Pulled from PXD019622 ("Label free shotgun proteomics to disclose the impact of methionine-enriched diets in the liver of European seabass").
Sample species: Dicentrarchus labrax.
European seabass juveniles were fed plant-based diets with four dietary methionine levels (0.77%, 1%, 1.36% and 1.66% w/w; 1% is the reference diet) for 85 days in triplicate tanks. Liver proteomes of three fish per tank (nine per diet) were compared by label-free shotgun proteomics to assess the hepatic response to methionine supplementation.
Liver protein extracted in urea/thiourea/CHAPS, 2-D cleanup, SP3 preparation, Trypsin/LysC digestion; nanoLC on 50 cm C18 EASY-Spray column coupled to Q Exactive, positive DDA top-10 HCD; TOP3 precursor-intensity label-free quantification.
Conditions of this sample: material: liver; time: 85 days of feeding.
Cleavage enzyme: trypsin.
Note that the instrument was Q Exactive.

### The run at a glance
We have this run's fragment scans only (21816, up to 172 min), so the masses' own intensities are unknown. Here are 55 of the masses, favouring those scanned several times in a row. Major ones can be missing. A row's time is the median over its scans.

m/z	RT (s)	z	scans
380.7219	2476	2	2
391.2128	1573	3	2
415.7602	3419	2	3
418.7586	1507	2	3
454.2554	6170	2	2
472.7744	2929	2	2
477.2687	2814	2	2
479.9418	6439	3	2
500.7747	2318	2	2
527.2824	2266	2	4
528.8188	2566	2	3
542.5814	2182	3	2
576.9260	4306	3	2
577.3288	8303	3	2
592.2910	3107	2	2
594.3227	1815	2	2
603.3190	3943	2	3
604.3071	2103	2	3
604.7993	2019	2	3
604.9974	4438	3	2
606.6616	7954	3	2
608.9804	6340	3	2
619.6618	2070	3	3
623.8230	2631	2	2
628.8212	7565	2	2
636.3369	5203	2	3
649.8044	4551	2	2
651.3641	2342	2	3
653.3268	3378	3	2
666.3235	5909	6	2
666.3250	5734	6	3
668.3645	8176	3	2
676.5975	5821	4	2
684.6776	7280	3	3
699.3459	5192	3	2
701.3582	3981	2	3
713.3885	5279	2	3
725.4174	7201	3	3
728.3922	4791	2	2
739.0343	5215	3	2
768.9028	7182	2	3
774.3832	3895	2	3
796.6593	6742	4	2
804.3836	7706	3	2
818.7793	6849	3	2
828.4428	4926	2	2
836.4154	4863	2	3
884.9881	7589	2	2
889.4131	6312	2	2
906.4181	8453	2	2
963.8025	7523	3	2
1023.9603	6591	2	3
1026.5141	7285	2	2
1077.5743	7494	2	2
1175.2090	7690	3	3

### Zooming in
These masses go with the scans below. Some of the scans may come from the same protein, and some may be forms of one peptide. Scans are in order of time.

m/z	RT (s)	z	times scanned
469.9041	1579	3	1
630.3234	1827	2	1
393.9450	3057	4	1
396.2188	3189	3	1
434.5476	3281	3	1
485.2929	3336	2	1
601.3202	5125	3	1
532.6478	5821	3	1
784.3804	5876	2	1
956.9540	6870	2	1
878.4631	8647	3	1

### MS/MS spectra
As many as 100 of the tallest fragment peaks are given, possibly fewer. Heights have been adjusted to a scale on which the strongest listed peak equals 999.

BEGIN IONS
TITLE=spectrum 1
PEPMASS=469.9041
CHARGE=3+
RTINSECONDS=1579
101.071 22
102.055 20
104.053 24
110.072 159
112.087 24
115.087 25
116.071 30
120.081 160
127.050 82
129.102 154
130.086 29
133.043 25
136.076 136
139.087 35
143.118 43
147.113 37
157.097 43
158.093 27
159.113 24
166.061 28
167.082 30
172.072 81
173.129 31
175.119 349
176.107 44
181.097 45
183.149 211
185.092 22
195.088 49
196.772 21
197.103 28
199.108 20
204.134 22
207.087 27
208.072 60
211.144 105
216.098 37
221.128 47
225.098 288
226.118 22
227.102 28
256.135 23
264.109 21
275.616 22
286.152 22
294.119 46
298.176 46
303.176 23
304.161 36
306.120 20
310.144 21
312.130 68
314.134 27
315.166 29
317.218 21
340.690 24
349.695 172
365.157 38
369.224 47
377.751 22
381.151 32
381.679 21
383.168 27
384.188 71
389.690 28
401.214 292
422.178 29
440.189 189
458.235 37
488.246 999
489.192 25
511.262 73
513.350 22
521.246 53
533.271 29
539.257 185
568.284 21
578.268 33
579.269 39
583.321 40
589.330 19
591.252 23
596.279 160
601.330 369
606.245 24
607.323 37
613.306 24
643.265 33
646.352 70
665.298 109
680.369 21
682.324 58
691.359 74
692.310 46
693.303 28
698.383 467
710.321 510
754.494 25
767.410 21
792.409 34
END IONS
ID: SHSAGVGNPLSPER
Confidence: 99%
Alternatives: n/a
From: Histidine ammonia-lyase (hal, A0A8C4IAH0)
Assignments: imm. E at 102.055; imm. H at 110.072; imm. R-NH3 at 112.087; internal GV-CO at 129.102; internal GV at 157.097; y1-NH3+ at 158.093; internal SP-H2O at 167.082; internal GN at 172.072; y1+ at 175.119; internal PL-CO at 183.149; internal SP at 185.092; a2+ at 197.103; internal PE-CO at 199.108; b2-H2O+ at 207.087; internal PL at 211.144; internal SAG at 216.098; b2+ at 225.098; internal PE at 227.102; y2-H2O+ at 286.152; b3-H2O+ at 294.119; internal PLS at 298.176; y2+ at 304.161; b3+ at 312.130; internal SPE at 314.134; internal SAGV at 315.166; y6-H2O++ at 340.690; y6++ at 349.695; b4-H2O+ at 365.157; b4+ at 383.168; y3-NH3+ at 384.188; y3+ at 401.214; b5-H2O+ at 422.178; b5+ at 440.189; y4+ at 488.246; a6+ at 511.262; b6-H2O+ at 521.246; b6+ at 539.257; a7+ at 568.284; b7-H2O+ at 578.268; y5-H2O+ at 583.321; b7+ at 596.279; y5+ at 601.330; y6-H2O+ at 680.369; a8+ at 682.324; b8-H2O+ at 692.310; y6+ at 698.383; b8+ at 710.321

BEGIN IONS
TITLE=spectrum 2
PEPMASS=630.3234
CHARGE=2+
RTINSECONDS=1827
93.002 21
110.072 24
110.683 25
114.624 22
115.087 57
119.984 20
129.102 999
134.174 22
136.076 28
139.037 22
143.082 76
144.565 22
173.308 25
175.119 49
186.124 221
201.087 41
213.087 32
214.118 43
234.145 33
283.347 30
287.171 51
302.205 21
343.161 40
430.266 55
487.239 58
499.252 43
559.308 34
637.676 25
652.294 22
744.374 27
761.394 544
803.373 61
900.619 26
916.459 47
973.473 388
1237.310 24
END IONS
ID: TGKPDPNEVFR
Confidence: 90%
Alternatives: n/a
From: 3-hydroxyanthranilate 3,4-dioxygenase (HAAO, A0A8C4GEC1)
Assignments: y1+ at 175.119; b3+ at 287.171; internal NEV at 343.161; y8++ at 487.239; b5+ at 499.252; internal PDPNEV at 652.294; y6-NH3+ at 744.374; y6+ at 761.394; y8+ at 973.473

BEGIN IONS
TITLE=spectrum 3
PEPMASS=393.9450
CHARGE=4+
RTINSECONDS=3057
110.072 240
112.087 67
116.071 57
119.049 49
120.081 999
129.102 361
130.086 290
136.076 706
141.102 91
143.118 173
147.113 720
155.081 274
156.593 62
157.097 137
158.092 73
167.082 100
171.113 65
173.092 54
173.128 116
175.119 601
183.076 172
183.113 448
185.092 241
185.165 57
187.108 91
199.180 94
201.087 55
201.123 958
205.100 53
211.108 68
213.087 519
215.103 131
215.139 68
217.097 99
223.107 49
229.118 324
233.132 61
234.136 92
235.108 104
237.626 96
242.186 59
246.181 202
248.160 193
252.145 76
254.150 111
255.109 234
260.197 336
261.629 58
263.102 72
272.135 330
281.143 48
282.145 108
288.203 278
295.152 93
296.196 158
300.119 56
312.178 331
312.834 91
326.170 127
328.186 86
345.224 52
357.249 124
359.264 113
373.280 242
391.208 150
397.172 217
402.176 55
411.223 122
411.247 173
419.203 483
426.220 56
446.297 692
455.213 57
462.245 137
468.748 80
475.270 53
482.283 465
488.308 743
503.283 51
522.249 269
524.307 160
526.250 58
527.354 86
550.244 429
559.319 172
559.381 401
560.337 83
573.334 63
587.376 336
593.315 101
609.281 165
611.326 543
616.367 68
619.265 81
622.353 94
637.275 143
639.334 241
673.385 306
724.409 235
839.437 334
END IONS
ID: DRFMSPDIEAVHR
Confidence: 99%
Alternatives: n/a
From: Histidine ammonia-lyase (hal, A0A8C4IAH0)
Assignments: imm. H at 110.072; imm. R-NH3 at 112.087; imm. F at 120.081; y2++ at 156.593; y1-NH3+ at 158.092; y1+ at 175.119; y4-NH3++ at 233.132; b2-NH3+ at 255.109; b2+ at 272.135; y2-NH3+ at 295.152; internal SPD at 300.119; y2+ at 312.178; y8+++ at 312.834; internal PDI at 326.170; a3+ at 391.208; b3-NH3+ at 402.176; y3+ at 411.247; b3+ at 419.203; internal PDIE at 455.213; y8++ at 468.748; y4+ at 482.283; a4+ at 522.249; internal PDIEA at 526.250; b4+ at 550.244; y5-H2O+ at 593.315; a5+ at 609.281; y5+ at 611.326; b5-H2O+ at 619.265; b5+ at 637.275; y6+ at 724.409; y7+ at 839.437

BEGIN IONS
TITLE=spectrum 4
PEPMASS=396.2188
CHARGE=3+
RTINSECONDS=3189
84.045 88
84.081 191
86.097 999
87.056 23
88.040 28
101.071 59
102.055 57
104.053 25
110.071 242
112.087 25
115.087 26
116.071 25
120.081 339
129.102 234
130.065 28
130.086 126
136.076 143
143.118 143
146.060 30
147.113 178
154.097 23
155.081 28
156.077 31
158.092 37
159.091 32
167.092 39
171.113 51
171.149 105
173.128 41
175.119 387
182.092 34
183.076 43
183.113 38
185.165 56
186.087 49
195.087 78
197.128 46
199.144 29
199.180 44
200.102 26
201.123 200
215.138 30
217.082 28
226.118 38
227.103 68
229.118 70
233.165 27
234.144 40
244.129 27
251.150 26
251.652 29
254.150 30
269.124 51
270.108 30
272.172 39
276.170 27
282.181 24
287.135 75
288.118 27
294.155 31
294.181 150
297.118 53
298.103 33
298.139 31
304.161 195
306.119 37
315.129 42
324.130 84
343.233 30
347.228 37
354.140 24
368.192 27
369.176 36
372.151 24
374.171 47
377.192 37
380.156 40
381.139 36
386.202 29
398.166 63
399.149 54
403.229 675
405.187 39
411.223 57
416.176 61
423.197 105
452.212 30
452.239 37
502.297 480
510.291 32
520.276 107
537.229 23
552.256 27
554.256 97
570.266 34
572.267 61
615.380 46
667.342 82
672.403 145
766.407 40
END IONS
ID: QADTVGLVVER
Confidence: 99%
Alternatives: n/a
From: 3-hydroxyanthranilate 3,4-dioxygenase (HAAO, A0A8C4GEC1)
Assignments: imm. E-H2O at 84.045; imm. L/I at 86.097; imm. D at 88.040; a1+ at 101.071; imm. E at 102.055; imm. R-NH3 at 112.087; internal GL-CO at 143.118; y1-NH3+ at 158.092; internal GL at 171.113; internal VV-CO at 171.149; internal TV-CO at 173.128; y1+ at 175.119; b2-H2O+ at 182.092; b2-NH3+ at 183.076; internal TV-H2O at 183.113; internal VV at 199.144; b2+ at 200.102; internal TV at 201.123; internal DT at 217.082; internal VE at 229.118; y4++ at 251.652; internal ADT-H2O at 270.108; a3+ at 287.135; internal ADT at 288.118; b3-H2O+ at 297.118; b3-NH3+ at 298.103; y2+ at 304.161; b3+ at 315.129; y3-NH3+ at 386.202; b4-H2O+ at 398.166; b4-NH3+ at 399.149; y3+ at 403.229; b4+ at 416.176; y4+ at 502.297; b6-H2O+ at 554.256; b6+ at 572.267; y5+ at 615.380; b7-H2O+ at 667.342; y6+ at 672.403; b8-H2O+ at 766.407

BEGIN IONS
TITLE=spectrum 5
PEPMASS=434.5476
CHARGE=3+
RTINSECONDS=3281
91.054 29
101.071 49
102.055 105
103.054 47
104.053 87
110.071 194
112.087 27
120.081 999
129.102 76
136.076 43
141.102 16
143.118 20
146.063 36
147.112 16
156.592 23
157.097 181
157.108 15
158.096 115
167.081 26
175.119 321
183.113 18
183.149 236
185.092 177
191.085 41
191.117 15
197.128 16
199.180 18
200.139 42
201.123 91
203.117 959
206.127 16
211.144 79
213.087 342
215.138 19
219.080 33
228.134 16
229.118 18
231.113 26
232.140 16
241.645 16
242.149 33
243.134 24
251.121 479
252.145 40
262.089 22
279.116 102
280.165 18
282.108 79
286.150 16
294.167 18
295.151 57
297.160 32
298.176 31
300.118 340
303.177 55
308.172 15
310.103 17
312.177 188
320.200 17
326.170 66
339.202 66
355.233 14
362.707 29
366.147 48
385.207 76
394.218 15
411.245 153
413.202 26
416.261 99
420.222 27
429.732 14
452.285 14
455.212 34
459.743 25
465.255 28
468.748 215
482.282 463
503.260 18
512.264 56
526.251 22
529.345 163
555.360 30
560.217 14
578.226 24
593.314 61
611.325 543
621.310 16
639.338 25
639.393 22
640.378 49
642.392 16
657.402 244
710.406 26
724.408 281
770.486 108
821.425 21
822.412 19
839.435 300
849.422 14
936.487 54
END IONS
Relative to scan 3, the neutral mass is about 271.13 Da lighter. Shared peaks include scan 3's y2+, y2++, y3+, y4+, y5+, y6+, y7+ and y8++. Moved by the same mass: that scan's b4+ to 279.116 (b2+ here), b5+ to 366.147 (b3+ here).
ID: FMSPDIEAVHR
Confidence: 99%
Alternatives: n/a
From: Histidine ammonia-lyase (hal, A0A8C4IAH0)
Assignments: imm. E at 102.055; imm. M at 104.053; imm. H at 110.071; imm. R-NH3 at 112.087; imm. F at 120.081; y2++ at 156.592; internal SP-CO at 157.097; y1-H2O+ at 157.108; internal SP-H2O at 167.081; y1+ at 175.119; internal SP at 185.092; internal MS-CO at 191.085; internal DI-CO at 201.123; y3++ at 206.127; internal PD at 213.087; internal IE-CO at 215.138; internal MS at 219.080; internal DI at 229.118; y4++ at 241.645; internal IE at 243.134; a2+ at 251.121; b2+ at 279.116; internal SPD-H2O at 282.108; y2-H2O+ at 294.167; y2-NH3+ at 295.151; y5-H2O++ at 297.160; internal SPD at 300.118; internal AVH at 308.172; y2+ at 312.177; internal PDI at 326.170; y6++ at 362.707; b3+ at 366.147; y3-NH3+ at 394.218; y3+ at 411.245; internal SPDI at 413.202; y7++ at 420.222; internal PDIE at 455.212; y8-H2O++ at 459.743; y4-NH3+ at 465.255; y8++ at 468.748; y4+ at 482.282; y9-H2O++ at 503.260; y9++ at 512.264; internal PDIEA at 526.251; b5-H2O+ at 560.217; b5+ at 578.226; y5-H2O+ at 593.314; y5+ at 611.325; y6+ at 724.408; y7-H2O+ at 821.425; y7-NH3+ at 822.412; y7+ at 839.435; y8+ at 936.487

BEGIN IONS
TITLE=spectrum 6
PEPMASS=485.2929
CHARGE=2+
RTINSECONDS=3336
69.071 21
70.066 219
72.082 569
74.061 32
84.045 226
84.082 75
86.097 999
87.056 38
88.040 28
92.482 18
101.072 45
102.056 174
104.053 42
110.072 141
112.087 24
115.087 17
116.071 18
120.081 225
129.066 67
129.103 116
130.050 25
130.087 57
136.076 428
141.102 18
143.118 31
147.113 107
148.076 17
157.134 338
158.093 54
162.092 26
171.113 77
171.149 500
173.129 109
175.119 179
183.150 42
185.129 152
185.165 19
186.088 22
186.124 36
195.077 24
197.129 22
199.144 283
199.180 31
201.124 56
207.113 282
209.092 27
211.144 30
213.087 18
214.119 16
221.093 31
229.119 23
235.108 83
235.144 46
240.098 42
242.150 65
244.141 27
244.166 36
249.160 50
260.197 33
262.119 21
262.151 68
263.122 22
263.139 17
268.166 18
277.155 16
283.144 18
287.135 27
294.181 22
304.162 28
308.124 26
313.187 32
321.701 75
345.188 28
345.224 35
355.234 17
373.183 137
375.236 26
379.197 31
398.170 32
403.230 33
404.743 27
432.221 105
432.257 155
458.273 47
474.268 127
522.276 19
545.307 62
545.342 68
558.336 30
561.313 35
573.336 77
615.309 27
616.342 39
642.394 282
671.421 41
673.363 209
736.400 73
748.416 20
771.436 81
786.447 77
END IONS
ID: VVEPLGLSR
Confidence: 90%
Alternatives: n/a
From: Monocarboxylate transporter 10 (slc16a2, A0A8C4ER05)
Assignments: imm. P at 70.066; imm. V at 72.082; imm. E-H2O at 84.045; imm. L/I at 86.097; imm. E at 102.056; imm. R-NH3 at 112.087; internal LG-CO at 143.118; y1-NH3+ at 158.093; internal LG at 171.113; a2+ at 171.149; internal LS-CO at 173.129; y1+ at 175.119; internal PL-CO at 183.150; b2+ at 199.144; internal LS at 201.124; internal PL at 211.144; internal VE at 229.119; y2-H2O+ at 244.141; y2+ at 262.151; internal PLG at 268.166; y6-NH3++ at 313.187; y6++ at 321.701; y3+ at 375.236; y4+ at 432.257; y5+ at 545.342; y6+ at 642.394; y7+ at 771.436

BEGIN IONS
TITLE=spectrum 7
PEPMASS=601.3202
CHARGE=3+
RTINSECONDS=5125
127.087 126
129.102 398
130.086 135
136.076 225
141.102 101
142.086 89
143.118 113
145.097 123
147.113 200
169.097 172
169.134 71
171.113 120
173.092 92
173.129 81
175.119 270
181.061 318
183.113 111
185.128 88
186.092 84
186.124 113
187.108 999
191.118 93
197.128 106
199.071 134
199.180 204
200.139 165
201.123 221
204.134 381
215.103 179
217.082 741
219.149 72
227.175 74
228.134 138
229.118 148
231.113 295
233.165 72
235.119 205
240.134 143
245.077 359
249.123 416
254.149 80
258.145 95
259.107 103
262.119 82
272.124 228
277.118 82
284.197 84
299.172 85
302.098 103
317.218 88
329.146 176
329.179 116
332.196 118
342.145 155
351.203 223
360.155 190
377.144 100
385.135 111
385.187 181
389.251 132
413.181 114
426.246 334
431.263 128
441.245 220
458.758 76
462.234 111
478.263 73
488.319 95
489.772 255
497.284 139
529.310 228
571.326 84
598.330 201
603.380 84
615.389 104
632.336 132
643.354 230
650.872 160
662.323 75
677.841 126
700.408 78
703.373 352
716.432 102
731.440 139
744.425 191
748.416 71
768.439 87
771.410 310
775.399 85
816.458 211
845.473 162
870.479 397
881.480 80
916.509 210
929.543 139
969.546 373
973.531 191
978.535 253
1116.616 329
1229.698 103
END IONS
ID: DEGTVALFVVQNPERK
Confidence: 99%
Alternatives: n/a
From: 3-hydroxyanthranilate 3,4-dioxygenase (HAAO, A0A8C4GEC1)
Assignments: y1-H2O+ at 129.102; y1-NH3+ at 130.086; y1+ at 147.113; a2+ at 217.082; internal GTV-H2O at 240.134; b2+ at 245.077; internal GTV at 258.145; internal VAL at 284.197; b3+ at 302.098; internal GTVA at 329.179; internal ALF at 332.196; b4-H2O+ at 385.135; internal VVQN at 441.245; y4+ at 529.310; y5+ at 643.354; y11++ at 650.872; y12++ at 700.408; y6+ at 771.410; y7+ at 870.479; y8+ at 969.546; y9+ at 1116.616; y10+ at 1229.698
Probably co-isolated: EFTAFNDPHEALNLGK (3+, m/z 601.63): y2+ at 204.134; b2+ at 277.118; y3+ at 317.218; y4+ at 431.263; y7+ at 744.425; y8+ at 881.480; y9+ at 978.535

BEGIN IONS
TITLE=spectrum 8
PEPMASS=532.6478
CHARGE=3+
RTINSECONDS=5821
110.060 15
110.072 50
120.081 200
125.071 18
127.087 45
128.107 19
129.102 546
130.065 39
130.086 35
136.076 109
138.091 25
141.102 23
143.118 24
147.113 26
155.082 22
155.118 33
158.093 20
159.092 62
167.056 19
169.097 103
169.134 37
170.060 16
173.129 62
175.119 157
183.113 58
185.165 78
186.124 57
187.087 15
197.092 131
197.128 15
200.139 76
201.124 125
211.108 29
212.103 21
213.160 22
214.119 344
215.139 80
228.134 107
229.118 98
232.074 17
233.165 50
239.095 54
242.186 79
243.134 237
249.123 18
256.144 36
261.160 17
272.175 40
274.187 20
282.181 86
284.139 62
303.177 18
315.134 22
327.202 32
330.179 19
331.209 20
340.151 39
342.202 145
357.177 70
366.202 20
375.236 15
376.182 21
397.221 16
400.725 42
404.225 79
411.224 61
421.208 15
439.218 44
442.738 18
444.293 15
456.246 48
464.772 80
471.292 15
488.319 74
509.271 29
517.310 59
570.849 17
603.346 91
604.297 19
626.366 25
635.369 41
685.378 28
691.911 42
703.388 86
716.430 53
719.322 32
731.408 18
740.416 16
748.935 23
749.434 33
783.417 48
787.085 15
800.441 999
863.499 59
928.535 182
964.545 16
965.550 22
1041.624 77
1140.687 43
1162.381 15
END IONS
ID: VNLEVIKPWITQR
Confidence: 99%
Alternatives: n/a
From: Serine/arginine repetitive matrix protein 1 (srrm1, A0A8C4DB85)
Assignments: y1-NH3+ at 158.093; imm. W at 159.092; y1+ at 175.119; internal VI-CO at 185.165; a2+ at 186.124; b2-NH3+ at 197.092; internal IT-H2O at 197.128; internal NL-CO at 200.139; internal EV-CO at 201.124; internal EV-H2O at 211.108; internal VI at 213.160; b2+ at 214.119; internal IT at 215.139; internal NL at 228.134; internal EV at 229.118; internal IK at 242.186; internal LE at 243.134; internal PW-CO at 256.144; internal PW at 284.139; y2+ at 303.177; b3+ at 327.202; internal LEV at 342.202; internal NLE at 357.177; internal PWI at 397.221; y6++ at 400.725; y3+ at 404.225; b4-NH3+ at 439.218; b4+ at 456.246; y7++ at 464.772; y4+ at 517.310; y9++ at 570.849; y10-H2O++ at 626.366; y10++ at 635.369; y5-H2O+ at 685.378; y11++ at 691.911; y5+ at 703.388; y12-NH3++ at 740.416; y12++ at 748.935; y12++ isotope at 749.434; y6-NH3+ at 783.417; y6+ at 800.441; y7+ at 928.535; y8+ at 1041.624; y9+ at 1140.687

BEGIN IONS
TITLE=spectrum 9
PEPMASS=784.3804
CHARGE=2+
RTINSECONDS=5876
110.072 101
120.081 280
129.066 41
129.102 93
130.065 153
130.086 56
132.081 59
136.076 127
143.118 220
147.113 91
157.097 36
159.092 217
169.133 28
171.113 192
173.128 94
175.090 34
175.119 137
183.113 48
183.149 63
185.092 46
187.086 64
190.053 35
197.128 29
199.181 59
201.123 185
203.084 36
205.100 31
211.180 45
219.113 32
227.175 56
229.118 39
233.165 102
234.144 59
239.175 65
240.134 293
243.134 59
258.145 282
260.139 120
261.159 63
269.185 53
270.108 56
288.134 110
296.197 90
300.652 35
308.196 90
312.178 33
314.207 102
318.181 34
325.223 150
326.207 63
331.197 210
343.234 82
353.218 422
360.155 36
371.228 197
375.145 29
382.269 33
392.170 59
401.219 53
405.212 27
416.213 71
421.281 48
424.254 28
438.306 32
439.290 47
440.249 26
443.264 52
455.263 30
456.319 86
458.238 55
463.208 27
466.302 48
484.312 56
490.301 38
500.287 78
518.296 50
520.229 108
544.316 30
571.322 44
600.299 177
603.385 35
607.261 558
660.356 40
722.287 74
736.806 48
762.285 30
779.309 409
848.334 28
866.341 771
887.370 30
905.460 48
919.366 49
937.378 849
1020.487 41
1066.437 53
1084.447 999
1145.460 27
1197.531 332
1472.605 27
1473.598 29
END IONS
ID: GISLLFASGDSGAGC(cam)R
Confidence: 99%
Alternatives: n/a
From: Tripeptidyl-peptidase 1 (tpp1, A0A8C4H687)
Assignments: imm. F at 120.081; internal GA at 129.066; a2+ at 143.118; b2+ at 171.113; internal IS-CO at 173.128; y1+ at 175.119; internal IS-H2O at 183.113; internal LL-CO at 199.181; internal IS at 201.123; internal FA at 219.113; internal LL at 227.175; internal LF-CO at 233.165; b3-H2O+ at 240.134; b3+ at 258.145; internal LF at 261.159; internal ISL-H2O at 296.197; internal ISL at 314.207; a4+ at 343.234; b4-H2O+ at 353.218; b4+ at 371.228; y3-NH3+ at 375.145; y3+ at 392.170; a5+ at 456.319; y4+ at 463.208; b5-H2O+ at 466.302; b5+ at 484.312; y5+ at 520.229; y6+ at 607.261; y7+ at 722.287; y8-NH3+ at 762.285; y8+ at 779.309; y9-H2O+ at 848.334; y9+ at 866.341; y10-H2O+ at 919.366; y10+ at 937.378; y11-H2O+ at 1066.437; y11+ at 1084.447; y12+ at 1197.531

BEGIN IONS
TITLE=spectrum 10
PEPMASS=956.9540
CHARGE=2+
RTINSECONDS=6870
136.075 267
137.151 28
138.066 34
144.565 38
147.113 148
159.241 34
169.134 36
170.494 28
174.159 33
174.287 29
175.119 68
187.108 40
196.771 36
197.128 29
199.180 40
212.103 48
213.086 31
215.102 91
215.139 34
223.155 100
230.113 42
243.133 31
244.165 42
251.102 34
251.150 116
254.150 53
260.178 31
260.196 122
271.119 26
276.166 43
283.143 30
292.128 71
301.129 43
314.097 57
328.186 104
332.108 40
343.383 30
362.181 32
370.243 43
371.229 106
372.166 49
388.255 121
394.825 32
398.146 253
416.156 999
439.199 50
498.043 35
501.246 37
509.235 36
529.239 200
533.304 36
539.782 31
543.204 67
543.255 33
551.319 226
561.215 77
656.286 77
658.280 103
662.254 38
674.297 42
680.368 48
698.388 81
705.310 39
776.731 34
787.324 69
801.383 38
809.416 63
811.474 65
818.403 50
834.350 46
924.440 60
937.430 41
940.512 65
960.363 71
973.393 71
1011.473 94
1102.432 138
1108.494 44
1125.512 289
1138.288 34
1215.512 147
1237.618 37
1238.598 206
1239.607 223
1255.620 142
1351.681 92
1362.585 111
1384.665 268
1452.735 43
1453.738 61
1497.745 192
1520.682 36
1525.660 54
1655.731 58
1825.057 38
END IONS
ID: DYHIEEGEELFYQLK
Confidence: 99%
Alternatives: n/a
From: 3-hydroxyanthranilate 3,4-dioxygenase (HAAO, A0A8C4GEC1)
Assignments: imm. Y at 136.075; y1+ at 147.113; internal IE-CO at 215.139; internal HI-CO at 223.155; internal IE at 243.133; a2+ at 251.102; internal HI at 251.150; y2+ at 260.196; internal YQ at 292.128; internal YH at 301.129; y3-H2O+ at 370.243; y3-NH3+ at 371.229; y3+ at 388.255; b3-H2O+ at 398.146; b3+ at 416.156; internal FYQ at 439.199; a4+ at 501.246; internal HIEE at 509.235; b4+ at 529.239; y4-H2O+ at 533.304; internal YHIE at 543.255; y4+ at 551.319; b5+ at 658.280; y5+ at 698.388; b6+ at 787.324; y6+ at 811.474; y7+ at 940.512; b8+ at 973.393; b9+ at 1102.432; b10+ at 1215.512; y10-H2O+ at 1237.618; y10-NH3+ at 1238.598; y10-NH3+ isotope at 1239.607; y10+ at 1255.620; b11+ at 1362.585; y11+ at 1384.665; y12+ at 1497.745

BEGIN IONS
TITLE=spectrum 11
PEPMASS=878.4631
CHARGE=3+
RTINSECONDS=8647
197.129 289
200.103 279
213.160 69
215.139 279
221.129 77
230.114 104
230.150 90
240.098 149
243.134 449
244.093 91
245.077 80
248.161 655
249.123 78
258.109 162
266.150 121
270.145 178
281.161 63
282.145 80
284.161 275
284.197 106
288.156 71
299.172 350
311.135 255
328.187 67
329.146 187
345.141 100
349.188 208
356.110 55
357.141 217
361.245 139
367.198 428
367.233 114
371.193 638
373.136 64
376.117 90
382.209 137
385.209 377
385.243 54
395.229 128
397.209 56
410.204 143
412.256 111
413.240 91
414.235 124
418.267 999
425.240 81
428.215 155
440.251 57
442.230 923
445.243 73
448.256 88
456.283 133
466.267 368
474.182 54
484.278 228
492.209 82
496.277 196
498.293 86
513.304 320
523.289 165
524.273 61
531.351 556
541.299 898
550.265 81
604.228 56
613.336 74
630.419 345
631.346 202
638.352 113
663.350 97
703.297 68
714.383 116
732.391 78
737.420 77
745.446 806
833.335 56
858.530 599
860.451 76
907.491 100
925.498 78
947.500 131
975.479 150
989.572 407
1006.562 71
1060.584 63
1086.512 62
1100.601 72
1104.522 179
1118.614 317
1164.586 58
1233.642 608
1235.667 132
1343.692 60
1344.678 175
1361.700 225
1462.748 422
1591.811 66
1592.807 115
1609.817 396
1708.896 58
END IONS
ID: LEQAVPVSTVFTQDEMIDVIGITK
Confidence: 99%
Alternatives: n/a
From: Large ribosomal subunit protein uL3 (rpl3, A0A8C4I257)
Assignments: internal VP at 197.129; internal QA at 200.103; internal VI at 213.160; a2+ at 215.139; internal FT-CO at 221.129; internal TQ at 230.114; y2-H2O+ at 230.150; internal EQ-H2O at 240.098; b2+ at 243.134; internal QD at 244.093; internal DE at 245.077; y2+ at 248.161; internal FT at 249.123; internal EQ at 258.109; internal PVS-H2O at 266.150; internal VST-H2O at 270.145; internal PVS at 284.161; internal IGI at 284.197; internal VST at 288.156; internal QAV at 299.172; internal EQA-H2O at 311.135; internal IDV at 328.187; internal EQA at 329.146; internal TQD at 345.141; y3+ at 361.245; internal AVPV at 367.233; b3+ at 371.193; internal QDE at 373.136; internal DEM at 376.117; internal PVST at 385.209; internal IGIT at 385.243; a4+ at 414.235; y4+ at 418.267; internal EQAV at 428.215; b4+ at 442.230; internal TQDE at 474.182; internal PVSTV at 484.278; internal FTQD at 492.209; a5+ at 513.304; b5-H2O+ at 523.289; b5-NH3+ at 524.273; y5+ at 531.351; b5+ at 541.299; y6+ at 630.419; internal PVSTVF at 631.346; b6+ at 638.352; b7+ at 737.420; y7+ at 745.446; y8+ at 858.530; b9-H2O+ at 907.491; b9+ at 925.498; y9+ at 989.572; b10-H2O+ at 1006.562; y10-H2O+ at 1100.601; y10+ at 1118.614; y11+ at 1233.642; y12-H2O+ at 1343.692; y12-NH3+ at 1344.678; y12+ at 1361.700; y13+ at 1462.748; y14-H2O+ at 1591.811; y14-H2O+ isotope at 1592.807; y14+ at 1609.817; y15+ at 1708.896

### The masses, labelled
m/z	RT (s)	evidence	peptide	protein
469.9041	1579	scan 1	SHSAGVGNPLSPER	hal
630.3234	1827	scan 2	TGKPDPNEVFR	HAAO
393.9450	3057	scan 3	DRFMSPDIEAVHR	hal
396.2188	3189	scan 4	QADTVGLVVER	HAAO
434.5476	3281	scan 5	FMSPDIEAVHR	hal
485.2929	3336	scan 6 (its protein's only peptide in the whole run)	VVEPLGLSR	slc16a2 (rests on one peptide)
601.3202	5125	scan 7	DEGTVALFVVQNPERK	HAAO
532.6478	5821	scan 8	VNLEVIKPWITQR	srrm1
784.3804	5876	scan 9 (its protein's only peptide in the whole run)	GISLLFASGDSGAGC(cam)R	tpp1 (rests on one peptide)
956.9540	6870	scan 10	DYHIEEGEELFYQLK	HAAO
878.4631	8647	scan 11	LEQAVPVSTVFTQDEMIDVIGITK	rpl3

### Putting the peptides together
- Scans 1, 3 and 5: 3 peptides of Histidine ammonia-lyase (hal, A0A8C4IAH0). These scans cover residues 193-206 and 593-605 of its 654 residues.
- Scans 2, 4, 7 and 10: 4 peptides of 3-hydroxyanthranilate 3,4-dioxygenase (HAAO, A0A8C4GEC1). These scans cover residues 48-62, 99-109, 159-169 and 270-285 of its 287 residues.